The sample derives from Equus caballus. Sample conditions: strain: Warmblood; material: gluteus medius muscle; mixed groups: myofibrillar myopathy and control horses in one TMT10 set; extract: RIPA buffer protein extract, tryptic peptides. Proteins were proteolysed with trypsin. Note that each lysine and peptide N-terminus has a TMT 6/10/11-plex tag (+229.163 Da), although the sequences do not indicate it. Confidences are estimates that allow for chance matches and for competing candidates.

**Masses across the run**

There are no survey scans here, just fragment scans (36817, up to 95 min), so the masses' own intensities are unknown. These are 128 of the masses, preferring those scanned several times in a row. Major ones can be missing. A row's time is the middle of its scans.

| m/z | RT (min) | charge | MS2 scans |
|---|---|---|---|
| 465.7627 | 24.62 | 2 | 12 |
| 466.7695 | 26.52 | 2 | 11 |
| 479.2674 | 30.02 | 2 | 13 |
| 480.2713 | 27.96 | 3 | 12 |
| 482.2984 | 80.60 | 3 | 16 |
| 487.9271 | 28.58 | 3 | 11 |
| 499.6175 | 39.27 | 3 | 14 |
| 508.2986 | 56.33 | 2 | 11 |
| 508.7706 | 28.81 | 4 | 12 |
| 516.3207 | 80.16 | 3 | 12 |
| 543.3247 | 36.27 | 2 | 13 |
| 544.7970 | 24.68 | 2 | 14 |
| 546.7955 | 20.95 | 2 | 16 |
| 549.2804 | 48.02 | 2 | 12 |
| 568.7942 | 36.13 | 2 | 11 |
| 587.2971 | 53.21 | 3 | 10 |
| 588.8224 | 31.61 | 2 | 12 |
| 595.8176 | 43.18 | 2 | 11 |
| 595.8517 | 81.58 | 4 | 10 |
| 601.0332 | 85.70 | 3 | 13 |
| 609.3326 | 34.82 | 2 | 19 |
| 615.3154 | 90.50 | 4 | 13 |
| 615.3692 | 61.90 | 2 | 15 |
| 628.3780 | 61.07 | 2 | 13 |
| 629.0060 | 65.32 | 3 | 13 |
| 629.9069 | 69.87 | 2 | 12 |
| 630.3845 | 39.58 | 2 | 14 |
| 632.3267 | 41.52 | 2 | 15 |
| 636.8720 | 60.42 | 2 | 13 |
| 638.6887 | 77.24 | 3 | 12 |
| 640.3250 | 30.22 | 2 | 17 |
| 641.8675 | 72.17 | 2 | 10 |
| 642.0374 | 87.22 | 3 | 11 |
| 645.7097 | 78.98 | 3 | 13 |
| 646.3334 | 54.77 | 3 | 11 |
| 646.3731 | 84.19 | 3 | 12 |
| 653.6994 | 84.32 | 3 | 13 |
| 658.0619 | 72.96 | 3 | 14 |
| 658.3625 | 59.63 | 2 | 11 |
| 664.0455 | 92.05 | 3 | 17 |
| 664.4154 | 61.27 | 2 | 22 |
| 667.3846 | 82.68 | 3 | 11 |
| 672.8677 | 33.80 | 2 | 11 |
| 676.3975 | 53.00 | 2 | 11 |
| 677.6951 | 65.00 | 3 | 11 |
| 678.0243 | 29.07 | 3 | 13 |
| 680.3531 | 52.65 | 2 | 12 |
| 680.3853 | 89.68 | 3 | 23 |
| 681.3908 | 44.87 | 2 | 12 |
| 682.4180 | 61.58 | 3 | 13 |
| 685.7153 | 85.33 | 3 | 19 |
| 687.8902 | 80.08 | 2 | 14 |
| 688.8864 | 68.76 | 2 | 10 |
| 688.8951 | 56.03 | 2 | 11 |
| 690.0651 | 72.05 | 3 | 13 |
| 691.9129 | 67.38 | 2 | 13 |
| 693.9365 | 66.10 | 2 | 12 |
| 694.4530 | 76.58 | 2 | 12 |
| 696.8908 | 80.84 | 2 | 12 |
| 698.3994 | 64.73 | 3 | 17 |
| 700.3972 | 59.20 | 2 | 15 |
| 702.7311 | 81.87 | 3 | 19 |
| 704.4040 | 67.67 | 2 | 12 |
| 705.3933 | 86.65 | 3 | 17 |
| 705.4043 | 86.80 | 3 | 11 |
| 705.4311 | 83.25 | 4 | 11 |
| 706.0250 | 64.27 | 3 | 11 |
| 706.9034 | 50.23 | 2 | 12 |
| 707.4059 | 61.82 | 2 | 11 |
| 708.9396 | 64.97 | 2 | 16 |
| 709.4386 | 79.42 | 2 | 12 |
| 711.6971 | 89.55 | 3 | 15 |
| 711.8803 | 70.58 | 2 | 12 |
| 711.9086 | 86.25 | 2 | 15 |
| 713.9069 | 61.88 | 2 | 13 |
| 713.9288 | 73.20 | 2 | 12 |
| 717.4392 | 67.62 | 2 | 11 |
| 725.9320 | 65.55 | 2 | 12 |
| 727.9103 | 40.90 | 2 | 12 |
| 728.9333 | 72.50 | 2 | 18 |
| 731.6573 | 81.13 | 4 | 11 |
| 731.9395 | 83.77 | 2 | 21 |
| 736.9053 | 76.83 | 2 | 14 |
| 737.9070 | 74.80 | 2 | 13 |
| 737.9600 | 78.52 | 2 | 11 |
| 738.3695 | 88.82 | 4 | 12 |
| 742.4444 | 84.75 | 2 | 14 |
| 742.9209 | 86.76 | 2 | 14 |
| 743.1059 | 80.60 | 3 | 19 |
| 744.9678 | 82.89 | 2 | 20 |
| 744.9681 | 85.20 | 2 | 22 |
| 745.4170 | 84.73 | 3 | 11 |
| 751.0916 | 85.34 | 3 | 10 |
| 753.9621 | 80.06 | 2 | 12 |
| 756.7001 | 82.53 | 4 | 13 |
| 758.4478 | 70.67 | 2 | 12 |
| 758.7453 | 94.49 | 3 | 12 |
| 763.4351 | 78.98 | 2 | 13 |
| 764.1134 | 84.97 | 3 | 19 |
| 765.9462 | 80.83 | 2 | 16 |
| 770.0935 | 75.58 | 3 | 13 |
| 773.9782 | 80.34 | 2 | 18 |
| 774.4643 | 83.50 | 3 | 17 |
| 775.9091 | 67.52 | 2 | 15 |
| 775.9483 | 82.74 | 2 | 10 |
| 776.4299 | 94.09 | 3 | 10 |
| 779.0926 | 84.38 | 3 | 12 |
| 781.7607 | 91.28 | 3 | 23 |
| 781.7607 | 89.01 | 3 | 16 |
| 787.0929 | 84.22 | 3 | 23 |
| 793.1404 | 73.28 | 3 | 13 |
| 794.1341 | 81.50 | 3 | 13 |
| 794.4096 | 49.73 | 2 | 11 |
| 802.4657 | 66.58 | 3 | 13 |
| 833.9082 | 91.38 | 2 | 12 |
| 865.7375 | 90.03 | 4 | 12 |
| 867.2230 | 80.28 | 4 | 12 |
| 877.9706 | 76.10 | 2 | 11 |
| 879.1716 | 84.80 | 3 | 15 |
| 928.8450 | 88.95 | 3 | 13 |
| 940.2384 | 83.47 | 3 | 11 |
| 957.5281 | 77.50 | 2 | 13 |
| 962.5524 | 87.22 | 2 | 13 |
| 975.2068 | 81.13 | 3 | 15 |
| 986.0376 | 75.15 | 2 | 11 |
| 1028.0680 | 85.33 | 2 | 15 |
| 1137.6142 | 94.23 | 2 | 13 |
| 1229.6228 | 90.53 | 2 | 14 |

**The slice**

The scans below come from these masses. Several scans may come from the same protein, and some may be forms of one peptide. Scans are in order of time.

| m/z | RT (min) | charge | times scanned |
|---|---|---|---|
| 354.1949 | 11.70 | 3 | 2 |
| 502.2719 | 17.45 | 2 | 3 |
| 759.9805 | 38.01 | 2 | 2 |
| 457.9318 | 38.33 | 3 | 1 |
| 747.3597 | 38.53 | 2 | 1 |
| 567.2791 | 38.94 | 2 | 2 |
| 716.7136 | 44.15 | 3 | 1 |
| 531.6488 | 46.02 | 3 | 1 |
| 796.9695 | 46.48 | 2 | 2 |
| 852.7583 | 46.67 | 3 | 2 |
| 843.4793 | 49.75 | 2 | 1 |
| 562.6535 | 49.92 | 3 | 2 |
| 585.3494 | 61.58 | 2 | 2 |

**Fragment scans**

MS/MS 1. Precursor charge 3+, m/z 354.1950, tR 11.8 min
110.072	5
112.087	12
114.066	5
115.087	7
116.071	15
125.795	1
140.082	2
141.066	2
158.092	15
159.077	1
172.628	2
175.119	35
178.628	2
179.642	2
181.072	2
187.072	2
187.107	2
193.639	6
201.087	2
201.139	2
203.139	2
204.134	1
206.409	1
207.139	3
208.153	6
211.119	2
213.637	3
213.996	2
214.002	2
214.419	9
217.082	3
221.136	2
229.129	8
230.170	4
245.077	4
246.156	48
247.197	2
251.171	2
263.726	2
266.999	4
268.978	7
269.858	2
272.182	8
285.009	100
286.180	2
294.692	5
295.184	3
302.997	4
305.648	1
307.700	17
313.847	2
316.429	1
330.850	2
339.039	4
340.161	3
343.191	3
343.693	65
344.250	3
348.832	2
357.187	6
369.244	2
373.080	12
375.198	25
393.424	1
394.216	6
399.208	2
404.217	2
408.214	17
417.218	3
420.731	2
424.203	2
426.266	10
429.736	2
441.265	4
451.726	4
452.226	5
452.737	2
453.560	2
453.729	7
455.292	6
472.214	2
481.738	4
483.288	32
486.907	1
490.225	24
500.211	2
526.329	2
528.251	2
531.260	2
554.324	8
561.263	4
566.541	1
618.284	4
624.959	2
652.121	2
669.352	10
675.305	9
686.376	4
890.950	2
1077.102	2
Putative peptide: RGGADEAR
Match probability: 0.99
Other contenders: none
Interpreted peaks:
343.693 → b5++
246.156 → y2+
175.119 → y1+
483.288 → b3-NH3+
375.198 → y3+
490.225 → y4+
408.214 → b6++
158.092 → y1-NH3+
112.087 → imm R-NH3
426.266 → b2-NH3+
669.352 → b5-NH3+
675.305 → y7+
229.129 → y2-NH3+
554.324 → b4-NH3+
193.639 → b1++
357.187 → y3-H2O+
245.077 → int DE
618.284 → y6+
686.376 → b5+
230.170 → intact tag
561.263 → y5+
213.637 → b2-NH3++
217.082 → int DE-CO
187.072 → int AD
286.180 → b4++
472.214 → y4-H2O+
201.087 → int EA
399.208 → b6-H2O++
159.077 → int AD-CO

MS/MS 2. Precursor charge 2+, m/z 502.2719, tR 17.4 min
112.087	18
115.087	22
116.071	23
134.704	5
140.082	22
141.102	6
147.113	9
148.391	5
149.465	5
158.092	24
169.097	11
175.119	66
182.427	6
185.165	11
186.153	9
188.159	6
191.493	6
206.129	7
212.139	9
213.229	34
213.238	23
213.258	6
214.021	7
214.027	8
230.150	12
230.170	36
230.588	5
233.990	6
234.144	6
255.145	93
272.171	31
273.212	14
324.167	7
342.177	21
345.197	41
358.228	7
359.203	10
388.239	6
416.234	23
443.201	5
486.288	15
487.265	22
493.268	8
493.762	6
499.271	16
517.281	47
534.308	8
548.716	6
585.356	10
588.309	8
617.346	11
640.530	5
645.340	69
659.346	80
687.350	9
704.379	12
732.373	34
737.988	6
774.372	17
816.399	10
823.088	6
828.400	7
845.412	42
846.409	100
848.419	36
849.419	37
Putative peptide: DATQSPR
Match probability: 0.99
Other contenders: none
Interpreted peaks:
255.145 → y2-NH3+
659.346 → y6+
645.340 → b4+
175.119 → y1+
517.281 → b3+
345.197 → b1+
230.170 → intact tag
732.373 → b5+
272.171 → y2+
158.092 → y1-NH3+
416.234 → b2+
487.265 → y4+
342.177 → y3-NH3+
112.087 → imm R-NH3
499.271 → b3-H2O+
704.379 → a5+
617.346 → a4+
359.203 → y3+
588.309 → y5+
493.268 → parent-H2O++
493.762 → parent-NH3++
388.239 → a2+

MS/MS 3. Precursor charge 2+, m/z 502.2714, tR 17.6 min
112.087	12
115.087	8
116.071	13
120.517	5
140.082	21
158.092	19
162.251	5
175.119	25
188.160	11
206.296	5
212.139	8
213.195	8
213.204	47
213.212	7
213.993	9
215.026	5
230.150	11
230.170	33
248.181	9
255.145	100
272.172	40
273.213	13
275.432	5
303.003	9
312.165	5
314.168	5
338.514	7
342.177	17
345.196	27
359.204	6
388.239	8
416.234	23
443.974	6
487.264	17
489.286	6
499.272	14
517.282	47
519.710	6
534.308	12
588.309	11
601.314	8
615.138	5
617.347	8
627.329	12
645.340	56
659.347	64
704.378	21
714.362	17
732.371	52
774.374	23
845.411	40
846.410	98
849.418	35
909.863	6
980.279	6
Same precursor as scan 2 and at about the same time. Shared peaks include that scan's b4+, b5+, y1+, y2+, y3+, y4+, y5+ and y6+.
Putative peptide: DATQSPR
Match probability: 0.99
Other contenders: none
Interpreted peaks:
255.145 → y2-NH3+
659.347 → y6+
645.340 → b4+
732.371 → b5+
517.282 → b3+
272.172 → y2+
230.170 → intact tag
345.196 → b1+
175.119 → y1+
416.234 → b2+
704.378 → a5+
158.092 → y1-NH3+
342.177 → y3-NH3+
487.264 → y4+
714.362 → b5-H2O+
499.272 → b3-H2O+
112.087 → imm R-NH3
627.329 → b4-H2O+
588.309 → y5+
388.239 → a2+
617.347 → a4+
359.204 → y3+
489.286 → a3+

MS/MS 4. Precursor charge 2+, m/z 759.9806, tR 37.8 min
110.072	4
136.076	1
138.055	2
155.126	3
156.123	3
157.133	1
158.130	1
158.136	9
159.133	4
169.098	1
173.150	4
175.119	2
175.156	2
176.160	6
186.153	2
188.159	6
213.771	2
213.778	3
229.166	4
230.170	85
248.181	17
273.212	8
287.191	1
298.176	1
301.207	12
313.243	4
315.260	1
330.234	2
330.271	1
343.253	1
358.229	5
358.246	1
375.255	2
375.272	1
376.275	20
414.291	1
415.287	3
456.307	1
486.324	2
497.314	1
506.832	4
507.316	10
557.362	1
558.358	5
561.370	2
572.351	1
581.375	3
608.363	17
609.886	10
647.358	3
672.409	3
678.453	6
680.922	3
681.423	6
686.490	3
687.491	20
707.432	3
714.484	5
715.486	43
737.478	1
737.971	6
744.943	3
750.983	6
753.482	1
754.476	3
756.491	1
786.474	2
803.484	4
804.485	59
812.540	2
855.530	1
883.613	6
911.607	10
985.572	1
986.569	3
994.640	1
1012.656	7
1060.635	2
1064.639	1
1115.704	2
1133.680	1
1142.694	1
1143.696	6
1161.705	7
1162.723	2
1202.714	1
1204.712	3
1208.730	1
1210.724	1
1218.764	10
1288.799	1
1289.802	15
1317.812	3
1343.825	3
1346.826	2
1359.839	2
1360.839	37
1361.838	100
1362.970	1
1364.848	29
Putative peptide: AGKPVTMK
Match probability: 0.99
Other contenders: none
Interpreted peaks:
230.170 → intact tag
804.485 → y5+
715.486 → b3+
687.491 → a3+
376.275 → y1+
608.363 → y3+
301.207 → b1+
609.886 → y7++
911.607 → b5+
1218.764 → y7+
507.316 → y2+
273.212 → a1+
1012.656 → b6+
750.983 → parent-H2O++
1143.696 → b7+
883.613 → a5+
358.229 → b2+
506.832 → b6++
707.432 → y4+
581.375 → y6++
1115.704 → a7+
812.540 → b4+
786.474 → y5-H2O+
330.234 → a2+
572.351 → b7++
456.307 → b5++
298.176 → int PVT
994.640 → b6-H2O+

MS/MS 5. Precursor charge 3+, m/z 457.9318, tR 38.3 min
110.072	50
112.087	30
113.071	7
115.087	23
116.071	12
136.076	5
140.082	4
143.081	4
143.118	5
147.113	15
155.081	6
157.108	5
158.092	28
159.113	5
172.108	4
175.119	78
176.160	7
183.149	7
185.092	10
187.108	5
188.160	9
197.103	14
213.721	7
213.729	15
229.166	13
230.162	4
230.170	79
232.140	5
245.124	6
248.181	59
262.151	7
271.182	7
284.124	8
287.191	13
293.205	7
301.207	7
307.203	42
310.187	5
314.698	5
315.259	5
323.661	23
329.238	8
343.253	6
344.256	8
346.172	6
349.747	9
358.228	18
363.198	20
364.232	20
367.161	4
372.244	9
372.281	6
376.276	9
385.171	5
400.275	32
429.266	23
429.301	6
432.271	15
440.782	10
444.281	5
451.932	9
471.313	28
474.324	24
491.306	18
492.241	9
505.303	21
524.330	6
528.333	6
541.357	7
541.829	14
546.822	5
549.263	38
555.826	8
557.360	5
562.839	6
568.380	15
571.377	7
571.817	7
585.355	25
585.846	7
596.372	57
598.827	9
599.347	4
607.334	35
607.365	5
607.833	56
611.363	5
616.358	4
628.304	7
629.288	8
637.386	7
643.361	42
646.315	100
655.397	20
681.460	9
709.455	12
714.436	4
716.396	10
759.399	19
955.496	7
Putative peptide: GLGRLPGETSR
Match probability: 0.99
Other contenders: none
Interpreted peaks:
646.315 → y6+
230.170 → intact tag
175.119 → y1+
596.372 → b4-NH3+
307.203 → b4++
549.263 → y5+
400.275 → b2+
112.087 → imm R-NH3
158.092 → y1-NH3+
323.661 → y6++
505.303 → b8++
363.198 → y3+
759.399 → y7+
432.271 → b7-NH3++
287.191 → b1+
709.455 → b5-NH3+
440.782 → b7++
451.932 → parent-H2O+++
492.241 → y4+
284.124 → int PGE
555.826 → b9++
629.288 → y6-NH3+
262.151 → y2+
628.304 → y6-H2O+
955.496 → y9-NH3+
372.281 → a2+
245.124 → y2-NH3+
429.301 → a3+
346.172 → y3-NH3+
546.822 → b9-H2O++
385.171 → int PGET
157.108 → y1-H2O+
599.347 → b10++

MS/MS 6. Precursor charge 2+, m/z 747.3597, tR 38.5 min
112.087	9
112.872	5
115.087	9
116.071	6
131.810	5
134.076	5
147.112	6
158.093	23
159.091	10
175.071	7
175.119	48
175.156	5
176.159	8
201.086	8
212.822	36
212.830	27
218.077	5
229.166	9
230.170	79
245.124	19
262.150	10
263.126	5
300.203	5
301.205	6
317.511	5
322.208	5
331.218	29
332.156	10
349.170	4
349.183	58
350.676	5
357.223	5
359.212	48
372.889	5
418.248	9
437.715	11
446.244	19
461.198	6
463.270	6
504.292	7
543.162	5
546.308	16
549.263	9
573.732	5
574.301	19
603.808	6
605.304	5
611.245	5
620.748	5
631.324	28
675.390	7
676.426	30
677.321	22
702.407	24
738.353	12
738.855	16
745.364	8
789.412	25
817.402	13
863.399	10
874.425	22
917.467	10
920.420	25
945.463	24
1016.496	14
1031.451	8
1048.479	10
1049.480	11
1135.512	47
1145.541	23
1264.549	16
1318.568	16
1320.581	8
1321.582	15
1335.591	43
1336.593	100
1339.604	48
Putative peptide: ESQGWGAAESSR
Match probability: 0.99
Other contenders: none
Interpreted peaks:
230.170 → intact tag
349.183 → y3+
175.119 → y1+
359.212 → b1+
1135.512 → y11+
331.218 → a1+
631.324 → b4+
920.420 → y9+
789.412 → a5+
945.463 → b7+
1145.541 → b9+
158.093 → y1-NH3+
874.425 → b6+
677.321 → y7+
446.244 → b2+
245.124 → y2-NH3+
574.301 → b3+
738.855 → parent-NH3++
546.308 → a3+
1016.496 → b8+
817.402 → b5+
738.353 → parent-H2O++
1049.480 → y10+ isotope
262.150 → y2+
917.467 → a7+
159.091 → imm W
1048.479 → y10+
863.399 → y8+
332.156 → y3-NH3+
418.248 → a2+
112.087 → imm R-NH3
549.263 → y5+
1031.451 → y10-NH3+
201.086 → int AE
175.071 → int SS
461.198 → y4-NH3+

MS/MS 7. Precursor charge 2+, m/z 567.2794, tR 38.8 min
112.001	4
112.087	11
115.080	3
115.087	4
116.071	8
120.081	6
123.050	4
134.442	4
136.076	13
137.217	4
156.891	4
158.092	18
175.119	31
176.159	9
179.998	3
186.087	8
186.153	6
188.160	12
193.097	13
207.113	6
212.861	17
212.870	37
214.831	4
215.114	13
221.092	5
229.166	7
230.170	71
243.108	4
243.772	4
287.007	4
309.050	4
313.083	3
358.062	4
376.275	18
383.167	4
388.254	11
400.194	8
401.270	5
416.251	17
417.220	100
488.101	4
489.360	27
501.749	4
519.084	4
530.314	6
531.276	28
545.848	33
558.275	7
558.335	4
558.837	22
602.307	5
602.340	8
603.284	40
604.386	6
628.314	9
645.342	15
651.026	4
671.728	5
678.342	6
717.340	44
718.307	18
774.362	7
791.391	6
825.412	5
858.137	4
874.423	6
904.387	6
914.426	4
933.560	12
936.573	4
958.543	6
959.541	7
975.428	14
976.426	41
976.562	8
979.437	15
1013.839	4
Putative peptide: WDADGQGR
Match probability: 0.99
Other contenders: none
Interpreted peaks:
417.220 → y4+
230.170 → intact tag
717.340 → b4+
603.284 → y6+
175.119 → y1+
531.276 → b2+
158.092 → y1-NH3+
718.307 → y7+
416.251 → b1+
215.114 → y2-NH3+
112.087 → imm R-NH3
388.254 → a1+
400.194 → y4-NH3+
558.275 → parent-H2O++
774.362 → b5+
602.307 → b3+
243.108 → int GQG

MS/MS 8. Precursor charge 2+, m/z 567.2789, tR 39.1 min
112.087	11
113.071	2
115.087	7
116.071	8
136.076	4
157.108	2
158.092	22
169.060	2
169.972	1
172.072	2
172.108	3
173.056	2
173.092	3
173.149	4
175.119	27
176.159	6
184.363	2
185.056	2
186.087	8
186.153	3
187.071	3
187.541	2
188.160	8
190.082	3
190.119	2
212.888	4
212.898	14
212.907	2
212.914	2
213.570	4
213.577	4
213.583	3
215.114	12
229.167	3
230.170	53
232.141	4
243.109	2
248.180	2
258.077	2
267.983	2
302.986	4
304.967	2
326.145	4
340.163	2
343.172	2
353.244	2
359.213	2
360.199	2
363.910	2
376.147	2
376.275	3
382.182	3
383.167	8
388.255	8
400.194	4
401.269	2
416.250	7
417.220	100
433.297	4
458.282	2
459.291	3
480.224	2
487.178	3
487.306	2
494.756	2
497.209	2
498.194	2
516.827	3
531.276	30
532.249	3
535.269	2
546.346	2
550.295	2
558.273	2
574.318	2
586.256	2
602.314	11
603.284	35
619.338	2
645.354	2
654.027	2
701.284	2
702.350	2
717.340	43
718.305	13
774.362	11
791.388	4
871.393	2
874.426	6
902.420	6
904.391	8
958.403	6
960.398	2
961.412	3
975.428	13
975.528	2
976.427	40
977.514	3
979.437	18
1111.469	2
Same precursor as scan 7 and at about the same time. The peaks in common include that scan's b2+, b3+, b4+, b5+, y1+, y4+, y6+ and y7+.
Putative peptide: WDADGQGR
Match probability: 0.99
Other contenders: none
Interpreted peaks:
417.220 → y4+
230.170 → intact tag
717.340 → b4+
603.284 → y6+
531.276 → b2+
175.119 → y1+
158.092 → y1-NH3+
718.305 → y7+
215.114 → y2-NH3+
774.362 → b5+
602.314 → b3+
112.087 → imm R-NH3
186.087 → int GQ
388.255 → a1+
416.250 → b1+
874.426 → a6+
902.420 → b6+
400.194 → y4-NH3+
232.141 → y2+
187.071 → int DA
532.249 → y5+
243.109 → int GQG
558.273 → parent-H2O++
343.172 → y3-NH3+
586.256 → y6-NH3+
360.199 → y3+
157.108 → y1-H2O+
574.318 → a3+
173.056 → int DG
701.284 → y7-NH3+

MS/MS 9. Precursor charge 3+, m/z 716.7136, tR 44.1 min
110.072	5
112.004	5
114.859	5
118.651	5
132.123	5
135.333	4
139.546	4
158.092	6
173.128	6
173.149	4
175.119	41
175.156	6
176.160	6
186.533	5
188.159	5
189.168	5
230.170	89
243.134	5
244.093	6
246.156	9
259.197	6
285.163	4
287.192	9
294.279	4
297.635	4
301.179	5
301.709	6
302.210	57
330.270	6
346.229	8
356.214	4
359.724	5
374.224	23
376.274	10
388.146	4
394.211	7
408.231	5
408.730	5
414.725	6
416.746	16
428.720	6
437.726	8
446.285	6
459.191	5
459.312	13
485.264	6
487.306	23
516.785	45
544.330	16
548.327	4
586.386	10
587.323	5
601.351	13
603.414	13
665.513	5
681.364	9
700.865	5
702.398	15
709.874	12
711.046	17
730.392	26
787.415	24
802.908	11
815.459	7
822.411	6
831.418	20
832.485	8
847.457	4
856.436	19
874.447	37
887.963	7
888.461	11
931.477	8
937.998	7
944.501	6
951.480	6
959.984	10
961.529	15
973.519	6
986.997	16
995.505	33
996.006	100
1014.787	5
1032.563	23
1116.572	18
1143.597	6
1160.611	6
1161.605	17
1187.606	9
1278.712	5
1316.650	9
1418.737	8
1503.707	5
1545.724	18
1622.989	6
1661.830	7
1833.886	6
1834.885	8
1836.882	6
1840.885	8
Putative peptide: GSLGGEGSLEAENDKAR
Match probability: 0.99
Other contenders: none
Interpreted peaks:
230.170 → intact tag
302.210 → y3++
516.785 → y7++
175.119 → y1+
874.447 → b8+
730.392 → b6+
787.415 → b7+
374.224 → b2+
487.306 → b3+
1032.563 → y7+
831.418 → y14++
856.436 → b8-H2O+
1545.724 → b14+
1116.572 → b10+
711.046 → parent-NH3+++
1161.605 → y8+
544.330 → b4+
416.746 → y5++
702.398 → a6+
961.529 → y6+
603.414 → y3+
601.351 → b5+
459.312 → a3+
709.874 → y11++
888.461 → y15++ isotope
802.908 → y13++
586.386 → y3-NH3+
287.192 → b1+
681.364 → y10++
1187.606 → b11+
246.156 → y2+
1316.650 → b12+
832.485 → y5+
346.229 → a2+
931.477 → y16++
1418.737 → y11+
1661.830 → y14+
887.963 → y15++
815.459 → y5-NH3+
1143.597 → y8-H2O+
244.093 → int EN
944.501 → y6-NH3+
158.092 → y1-NH3+
259.197 → a1+
822.411 → y14-H2O++
700.865 → y11-H2O++
243.134 → int LE
359.724 → y4++
408.231 → y5-NH3++
356.214 → b2-H2O+

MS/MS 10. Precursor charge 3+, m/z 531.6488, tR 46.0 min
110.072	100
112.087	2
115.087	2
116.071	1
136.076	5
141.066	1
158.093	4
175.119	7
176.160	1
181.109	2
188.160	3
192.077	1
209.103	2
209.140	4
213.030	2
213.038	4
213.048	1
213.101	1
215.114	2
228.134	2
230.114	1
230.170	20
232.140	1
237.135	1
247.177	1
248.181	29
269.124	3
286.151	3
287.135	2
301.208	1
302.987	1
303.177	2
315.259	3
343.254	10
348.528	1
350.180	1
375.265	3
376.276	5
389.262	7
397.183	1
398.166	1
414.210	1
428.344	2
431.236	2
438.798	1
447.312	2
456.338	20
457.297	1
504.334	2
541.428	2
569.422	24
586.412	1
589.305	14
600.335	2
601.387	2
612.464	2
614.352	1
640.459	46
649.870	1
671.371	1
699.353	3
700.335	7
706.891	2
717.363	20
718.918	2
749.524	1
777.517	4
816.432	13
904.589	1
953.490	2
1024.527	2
Putative peptide: LLIAHVQGTQAGR
Match probability: 0.99
Other contenders: none
Interpreted peaks:
110.072 → imm H
640.459 → b4+
569.422 → b3+
456.338 → b2+
717.363 → y7+
230.170 → intact tag
589.305 → y6+
816.432 → y8+
343.254 → b1+
389.262 → b5++
700.335 → y7-NH3+
175.119 → y1+
158.093 → y1-NH3+
777.517 → b5+
209.140 → int HV-CO
699.353 → y7-H2O+
315.259 → a1+
269.124 → int QGT-H2O
286.151 → y3-NH3+
303.177 → y3+
215.114 → y2-NH3+
431.236 → y4+
541.428 → a3+
112.087 → imm R-NH3
209.103 → int AH
287.135 → int QGT
953.490 → y9+
612.464 → a4+
428.344 → a2+
181.109 → int AH-CO
1024.527 → y10+
228.134 → int VQ
414.210 → y4-NH3+
749.524 → a5+
438.798 → b6++
232.140 → y2+
230.114 → int TQ
237.135 → int HV
350.180 → y7-H2O++

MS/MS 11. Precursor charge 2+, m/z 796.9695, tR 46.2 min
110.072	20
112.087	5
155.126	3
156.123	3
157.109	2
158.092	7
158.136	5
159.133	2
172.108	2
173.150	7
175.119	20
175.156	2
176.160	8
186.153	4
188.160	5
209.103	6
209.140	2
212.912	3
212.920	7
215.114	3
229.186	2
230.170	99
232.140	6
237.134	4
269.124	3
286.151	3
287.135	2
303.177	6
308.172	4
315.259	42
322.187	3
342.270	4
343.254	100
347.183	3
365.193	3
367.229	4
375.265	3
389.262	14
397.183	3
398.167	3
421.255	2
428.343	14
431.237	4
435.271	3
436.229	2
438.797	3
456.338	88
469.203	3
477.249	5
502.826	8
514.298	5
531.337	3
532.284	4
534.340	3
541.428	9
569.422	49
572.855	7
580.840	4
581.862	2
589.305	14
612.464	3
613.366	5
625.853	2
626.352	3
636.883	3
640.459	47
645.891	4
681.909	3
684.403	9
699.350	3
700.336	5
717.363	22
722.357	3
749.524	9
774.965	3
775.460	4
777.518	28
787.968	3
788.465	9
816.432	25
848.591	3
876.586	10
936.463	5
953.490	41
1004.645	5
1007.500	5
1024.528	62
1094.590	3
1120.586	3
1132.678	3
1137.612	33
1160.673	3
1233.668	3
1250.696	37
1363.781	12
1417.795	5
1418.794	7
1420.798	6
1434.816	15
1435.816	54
The same neutral mass as scan 10, at another charge and at about the same time. The peaks in common include that scan's y2+, y3+, y4+, y6+, y7+, y8+, y9+ and y10+.
Putative peptide: LLIAHVQGTQAGR
Match probability: 0.99
Other contenders: none
Interpreted peaks:
343.254 → b1+
230.170 → intact tag
456.338 → b2+
1024.528 → y10+
569.422 → b3+
640.459 → b4+
315.259 → a1+
953.490 → y9+
1250.696 → y12+
1137.612 → y11+
777.518 → b5+
816.432 → y8+
717.363 → y7+
175.119 → y1+
110.072 → imm H
589.305 → y6+
428.343 → a2+
876.586 → b6+
788.465 → parent-NH3++
749.524 → a5+
541.428 → a3+
502.826 → b7++
572.855 → b9-H2O++
158.092 → y1-NH3+
303.177 → y3+
209.103 → int AH
232.140 → y2+
936.463 → y9-NH3+
477.249 → y9++
700.336 → y7-NH3+
1004.645 → b7+
112.087 → imm R-NH3
1007.500 → y10-NH3+
431.237 → y4+
308.172 → int AHV
237.134 → int HV
532.284 → y5+
645.891 → b10++
531.337 → b8++
636.883 → b10-H2O++
438.797 → b6++
699.350 → y7-H2O+
1233.668 → y12-NH3+
286.151 → y3-NH3+
626.352 → y12++ isotope
435.271 → int LIAH
787.968 → parent-H2O++
322.187 → int IAH
1120.586 → y11-NH3+
612.464 → a4+
215.114 → y2-NH3+
269.124 → int QGT-H2O
848.591 → a6+
365.193 → int HVQ
287.135 → int QGT
421.255 → int IAHV
436.229 → int AHVQ
157.109 → y1-H2O+
209.140 → int HV-CO
581.862 → b9++
625.853 → y12++

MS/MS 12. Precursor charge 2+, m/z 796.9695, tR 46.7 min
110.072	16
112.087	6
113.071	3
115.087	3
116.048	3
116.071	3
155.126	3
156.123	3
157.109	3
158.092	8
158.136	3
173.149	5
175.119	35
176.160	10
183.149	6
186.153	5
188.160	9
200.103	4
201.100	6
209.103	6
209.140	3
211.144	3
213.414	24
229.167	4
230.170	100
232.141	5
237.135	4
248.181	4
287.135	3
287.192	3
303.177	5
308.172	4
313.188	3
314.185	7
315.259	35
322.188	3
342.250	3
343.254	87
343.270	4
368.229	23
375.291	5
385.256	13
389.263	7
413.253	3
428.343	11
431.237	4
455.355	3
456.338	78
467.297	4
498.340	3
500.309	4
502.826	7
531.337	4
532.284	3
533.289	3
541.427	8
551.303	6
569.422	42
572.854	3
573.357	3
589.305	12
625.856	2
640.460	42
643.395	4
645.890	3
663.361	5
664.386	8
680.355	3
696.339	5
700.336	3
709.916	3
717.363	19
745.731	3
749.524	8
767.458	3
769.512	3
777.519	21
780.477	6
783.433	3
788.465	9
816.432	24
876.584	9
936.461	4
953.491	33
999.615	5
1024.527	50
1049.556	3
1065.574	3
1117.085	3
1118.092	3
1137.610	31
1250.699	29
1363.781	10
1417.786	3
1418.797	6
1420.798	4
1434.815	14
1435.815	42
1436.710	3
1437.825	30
The same precursor as scan 11. Recurring here: that scan's y6+, y7+, y8+, y9+, y10+, y11+, y12+ and y12++.
Putative peptide: LLIAHVQGTQAGR
Match probability: 0.99
Other contenders: none
Interpreted peaks:
230.170 → intact tag
343.254 → b1+
456.338 → b2+
1024.527 → y10+
569.422 → b3+
640.460 → b4+
315.259 → a1+
175.119 → y1+
953.491 → y9+
1137.610 → y11+
1250.699 → y12+
816.432 → y8+
777.519 → b5+
717.363 → y7+
110.072 → imm H
589.305 → y6+
428.343 → a2+
876.584 → b6+
788.465 → parent-NH3++
158.092 → y1-NH3+
749.524 → a5+
541.427 → a3+
502.826 → b7++
112.087 → imm R-NH3
209.103 → int AH
303.177 → y3+
232.141 → y2+
308.172 → int AHV
237.135 → int HV
431.237 → y4+
531.337 → b8++
936.461 → y9-NH3+
200.103 → int QA
573.357 → b9-H2O++ isotope
700.336 → y7-NH3+
572.854 → b9-H2O++
645.890 → b10++
209.140 → int HV-CO
322.188 → int IAH
532.284 → y5+
709.916 → b12++
287.135 → int QGT
157.109 → y1-H2O+
625.856 → y12++

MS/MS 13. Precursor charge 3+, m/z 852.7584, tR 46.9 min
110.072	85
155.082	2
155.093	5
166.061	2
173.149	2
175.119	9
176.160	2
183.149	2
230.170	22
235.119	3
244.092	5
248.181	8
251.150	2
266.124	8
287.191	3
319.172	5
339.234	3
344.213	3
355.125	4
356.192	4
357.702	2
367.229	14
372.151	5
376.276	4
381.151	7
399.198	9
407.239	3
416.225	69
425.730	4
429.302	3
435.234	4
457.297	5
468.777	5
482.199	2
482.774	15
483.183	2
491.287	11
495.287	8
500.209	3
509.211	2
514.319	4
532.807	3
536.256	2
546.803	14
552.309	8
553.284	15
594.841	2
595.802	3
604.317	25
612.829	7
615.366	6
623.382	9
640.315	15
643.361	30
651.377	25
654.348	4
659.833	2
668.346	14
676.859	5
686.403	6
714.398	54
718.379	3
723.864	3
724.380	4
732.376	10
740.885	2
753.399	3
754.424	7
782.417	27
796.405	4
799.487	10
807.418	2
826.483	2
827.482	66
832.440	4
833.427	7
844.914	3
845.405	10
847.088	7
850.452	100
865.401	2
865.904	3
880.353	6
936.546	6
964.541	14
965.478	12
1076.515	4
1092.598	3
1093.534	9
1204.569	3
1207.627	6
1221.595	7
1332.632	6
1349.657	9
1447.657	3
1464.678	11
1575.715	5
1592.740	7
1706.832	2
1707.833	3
Putative peptide: GGLGEALHQDQQQDPLSHPGSR
Match probability: 0.99
Other contenders: none
Interpreted peaks:
850.452 → y8+
110.072 → imm H
416.225 → y4+
827.482 → b7+
714.398 → b6+
643.361 → b5+
604.317 → b10++
230.170 → intact tag
640.315 → y6+
482.774 → b8++
553.284 → y5+
668.346 → b11++
964.541 → b8+
546.803 → b9++
965.478 → y9+
1464.678 → y13+
799.487 → a7+
732.376 → b12++
845.405 → b14-NH3++
1093.534 → y10+
175.119 → y1+
399.198 → y4-NH3+
1349.657 → y12+
266.124 → int HQ
381.151 → int HQD
1221.595 → y11+
847.088 → parent-NH3+++
833.427 → y8-NH3+
1592.740 → y14+
1332.632 → y12-NH3+
1207.627 → b10+
615.366 → a5+
936.546 → a8+
686.403 → a6+
372.151 → int QDQ
457.297 → b3+
319.172 → y3+
244.092 → int QD
1575.715 → y14-NH3+
514.319 → b4+
796.405 → b13++
832.440 → y8-H2O+
1076.515 → y10-NH3+
425.730 → y8++
435.234 → int PLSH
1204.569 → y11-NH3+
344.213 → b2+
1447.657 → y13-NH3+
753.399 → y7+
235.119 → int HP
429.302 → a3+
595.802 → b10-NH3++
1092.598 → b9+
844.914 → b14-H2O++
1707.833 → b14+ isotope
865.904 → y15++ isotope
723.864 → b12-NH3++
287.191 → b1+
500.209 → int QDQQ
155.082 → int PG
509.211 → int HQDQ
251.150 → int LH
865.401 → y15++
536.256 → y5-NH3+
1706.832 → b14+
659.833 → b11-NH3++

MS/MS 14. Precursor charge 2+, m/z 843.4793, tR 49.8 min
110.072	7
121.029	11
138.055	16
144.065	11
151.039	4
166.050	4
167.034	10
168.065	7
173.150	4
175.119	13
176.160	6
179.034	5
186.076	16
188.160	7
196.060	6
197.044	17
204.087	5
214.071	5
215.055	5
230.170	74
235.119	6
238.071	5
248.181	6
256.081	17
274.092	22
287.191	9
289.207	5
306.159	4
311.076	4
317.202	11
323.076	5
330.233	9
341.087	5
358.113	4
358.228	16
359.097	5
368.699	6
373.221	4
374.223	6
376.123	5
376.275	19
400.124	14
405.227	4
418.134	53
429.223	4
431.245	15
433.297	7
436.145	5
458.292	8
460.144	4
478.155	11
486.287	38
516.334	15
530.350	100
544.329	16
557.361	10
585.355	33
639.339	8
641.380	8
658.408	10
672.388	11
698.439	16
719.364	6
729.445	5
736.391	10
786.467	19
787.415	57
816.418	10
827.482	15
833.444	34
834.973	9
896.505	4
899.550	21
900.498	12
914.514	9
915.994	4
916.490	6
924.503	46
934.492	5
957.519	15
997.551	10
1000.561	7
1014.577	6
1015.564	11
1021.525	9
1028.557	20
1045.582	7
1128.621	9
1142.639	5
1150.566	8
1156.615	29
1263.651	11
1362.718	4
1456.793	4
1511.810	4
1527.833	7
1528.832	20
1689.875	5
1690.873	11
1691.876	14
Putative peptide: SGGIQDLGAQPGK
Match probability: 0.99
Other contenders: none
Interpreted peaks:
530.350 → y3+
230.170 → intact tag
787.415 → b6+
1156.615 → b10+
899.550 → y7+
1028.557 → b9+
376.275 → y1+
786.467 → y6+
544.329 → b4+
431.245 → b3+
516.334 → a4+
957.519 → b8+
900.498 → b7+
317.202 → b1+
672.388 → b5+
997.551 → y8-NH3+
658.408 → y4+
834.973 → parent-NH3++
1128.621 → a10+
641.380 → y4-NH3+
1000.561 → a9+
433.297 → y2+
1014.577 → y8+
374.223 → b2+
289.207 → a1+
729.445 → y5+
1142.639 → y9+

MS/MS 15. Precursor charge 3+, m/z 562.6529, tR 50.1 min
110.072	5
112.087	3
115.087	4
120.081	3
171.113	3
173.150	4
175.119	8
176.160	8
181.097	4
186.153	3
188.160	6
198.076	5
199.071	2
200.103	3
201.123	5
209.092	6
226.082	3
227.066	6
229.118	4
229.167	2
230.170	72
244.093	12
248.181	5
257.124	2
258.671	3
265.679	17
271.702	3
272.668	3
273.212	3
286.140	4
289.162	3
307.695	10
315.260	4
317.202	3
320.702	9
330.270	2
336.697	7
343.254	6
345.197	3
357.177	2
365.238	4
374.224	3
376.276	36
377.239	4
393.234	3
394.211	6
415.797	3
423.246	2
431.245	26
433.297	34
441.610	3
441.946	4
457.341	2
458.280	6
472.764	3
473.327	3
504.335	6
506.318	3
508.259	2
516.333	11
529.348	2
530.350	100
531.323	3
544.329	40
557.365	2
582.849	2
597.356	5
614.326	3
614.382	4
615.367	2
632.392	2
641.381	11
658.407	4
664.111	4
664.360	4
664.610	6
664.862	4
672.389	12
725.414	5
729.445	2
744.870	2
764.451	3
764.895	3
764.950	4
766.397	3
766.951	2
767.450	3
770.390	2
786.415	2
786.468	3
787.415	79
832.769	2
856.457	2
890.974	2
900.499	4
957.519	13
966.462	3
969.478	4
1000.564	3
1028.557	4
The same neutral mass as scan 14, in a different charge state and at about the same time. Shared peaks include scan 14's b8+, b9+, y1+, y2+, y3+, y4+, y5+ and y6+.
Putative peptide: SGGIQDLGAQPGK
Match probability: 0.99
Other contenders: none
Interpreted peaks:
530.350 → y3+
787.415 → b6+
230.170 → intact tag
544.329 → b4+
376.276 → y1+
433.297 → y2+
431.245 → b3+
265.679 → y3++
957.519 → b8+
244.093 → int QD
672.389 → b5+
641.381 → y4-NH3+
516.333 → a4+
201.123 → int DL-CO
1028.557 → b9+
900.499 → b7+
229.118 → int DL
658.407 → y4+
286.140 → int DLG
317.202 → b1+
786.468 → y6+
1000.564 → a9+
200.103 → int AQ
374.224 → b2+
171.113 → int GI
257.124 → int GAQ
770.390 → b6-NH3+
729.445 → y5+
357.177 → int IQD

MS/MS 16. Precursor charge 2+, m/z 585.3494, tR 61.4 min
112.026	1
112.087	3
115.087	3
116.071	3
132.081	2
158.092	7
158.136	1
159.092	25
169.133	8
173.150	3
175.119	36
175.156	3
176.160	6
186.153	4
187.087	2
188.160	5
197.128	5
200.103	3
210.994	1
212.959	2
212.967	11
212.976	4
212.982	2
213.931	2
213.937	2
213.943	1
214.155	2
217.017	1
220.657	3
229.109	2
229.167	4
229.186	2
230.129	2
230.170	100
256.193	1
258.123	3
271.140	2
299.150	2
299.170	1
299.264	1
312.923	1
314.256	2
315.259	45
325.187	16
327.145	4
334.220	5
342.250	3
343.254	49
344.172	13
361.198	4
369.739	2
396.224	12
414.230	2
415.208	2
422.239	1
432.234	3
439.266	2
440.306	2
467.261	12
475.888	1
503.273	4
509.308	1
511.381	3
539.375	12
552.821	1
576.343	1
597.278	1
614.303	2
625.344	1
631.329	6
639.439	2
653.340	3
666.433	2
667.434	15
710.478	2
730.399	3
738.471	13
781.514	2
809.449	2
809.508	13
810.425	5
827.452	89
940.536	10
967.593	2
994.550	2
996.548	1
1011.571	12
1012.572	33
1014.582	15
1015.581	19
Putative peptide: LPVQAAWR
Match probability: 0.99
Other contenders: none
Interpreted peaks:
230.170 → intact tag
827.452 → y7+
343.254 → b1+
315.259 → a1+
175.119 → y1+
159.092 → imm W
325.187 → int PVQ
667.434 → b4+
738.471 → b5+
344.172 → y2-NH3+
809.508 → b6+
396.224 → int PVQA
467.261 → int PVQAA
539.375 → b3+
169.133 → int PV-CO
158.092 → y1-NH3+
631.329 → y5+
197.128 → int PV
810.425 → y7-NH3+
503.273 → y4+
361.198 → y2+
730.399 → y6+
432.234 → y3+
112.087 → imm R-NH3
200.103 → int QA
258.123 → int AW
653.340 → int PVQAAW
511.381 → a3+
414.230 → y7++
639.439 → a4+
440.306 → b2+
614.303 → y5-NH3+
710.478 → a5+
781.514 → a6+
230.129 → int AW-CO
415.208 → y3-NH3+
271.140 → int QAA
299.170 → int VQA
576.343 → parent-H2O++

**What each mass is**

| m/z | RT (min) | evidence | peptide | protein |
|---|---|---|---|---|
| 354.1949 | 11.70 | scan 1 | RGGADEAR | Immunoglobulin-like and fibronectin type III domain-containing protein 1 (A0A3Q2HDI2) |
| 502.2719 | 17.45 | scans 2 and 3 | DATQSPR | Immunoglobulin-like and fibronectin type III domain-containing protein 1 (A0A3Q2HDI2) |
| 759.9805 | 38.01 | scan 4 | AGKPVTMK | Immunoglobulin-like and fibronectin type III domain-containing protein 1 (A0A3Q2HDI2) |
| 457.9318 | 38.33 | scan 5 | GLGRLPGETSR | Immunoglobulin-like and fibronectin type III domain-containing protein 1 (A0A3Q2HDI2) |
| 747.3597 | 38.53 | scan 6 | ESQGWGAAESSR | Immunoglobulin-like and fibronectin type III domain-containing protein 1 (A0A3Q2HDI2) |
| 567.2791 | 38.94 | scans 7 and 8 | WDADGQGR | Immunoglobulin-like and fibronectin type III domain-containing protein 1 (A0A3Q2HDI2) |
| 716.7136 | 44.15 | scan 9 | GSLGGEGSLEAENDKAR | Immunoglobulin-like and fibronectin type III domain-containing protein 1 (A0A3Q2HDI2) |
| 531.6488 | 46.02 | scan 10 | LLIAHVQGTQAGR | Immunoglobulin-like and fibronectin type III domain-containing protein 1 (A0A3Q2HDI2) |
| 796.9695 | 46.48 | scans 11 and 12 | LLIAHVQGTQAGR | Immunoglobulin-like and fibronectin type III domain-containing protein 1 (A0A3Q2HDI2) |
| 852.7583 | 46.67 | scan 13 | GGLGEALHQDQQQDPLSHPGSR | Immunoglobulin-like and fibronectin type III domain-containing protein 1 (A0A3Q2HDI2) |
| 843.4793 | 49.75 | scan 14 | SGGIQDLGAQPGK | Immunoglobulin-like and fibronectin type III domain-containing protein 1 (A0A3Q2HDI2) |
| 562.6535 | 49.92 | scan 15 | SGGIQDLGAQPGK | Immunoglobulin-like and fibronectin type III domain-containing protein 1 (A0A3Q2HDI2) |
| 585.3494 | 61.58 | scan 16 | LPVQAAWR | Immunoglobulin-like and fibronectin type III domain-containing protein 1 (A0A3Q2HDI2) |

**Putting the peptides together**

- Scans 1, 2, 3, 4, 5, 6, 7, 8, 9, 10, 11, 12, 13, 14, 15 and 16: 11 peptides of Immunoglobulin-like and fibronectin type III domain-containing protein 1 (A0A3Q2HDI2). These scans cover residues 1688-1700, 1707-1723, 1730-1741, 1766-1806, 1814-1828, 1906-1918, 1956-1963 and 1970-1977 of its 2645 residues.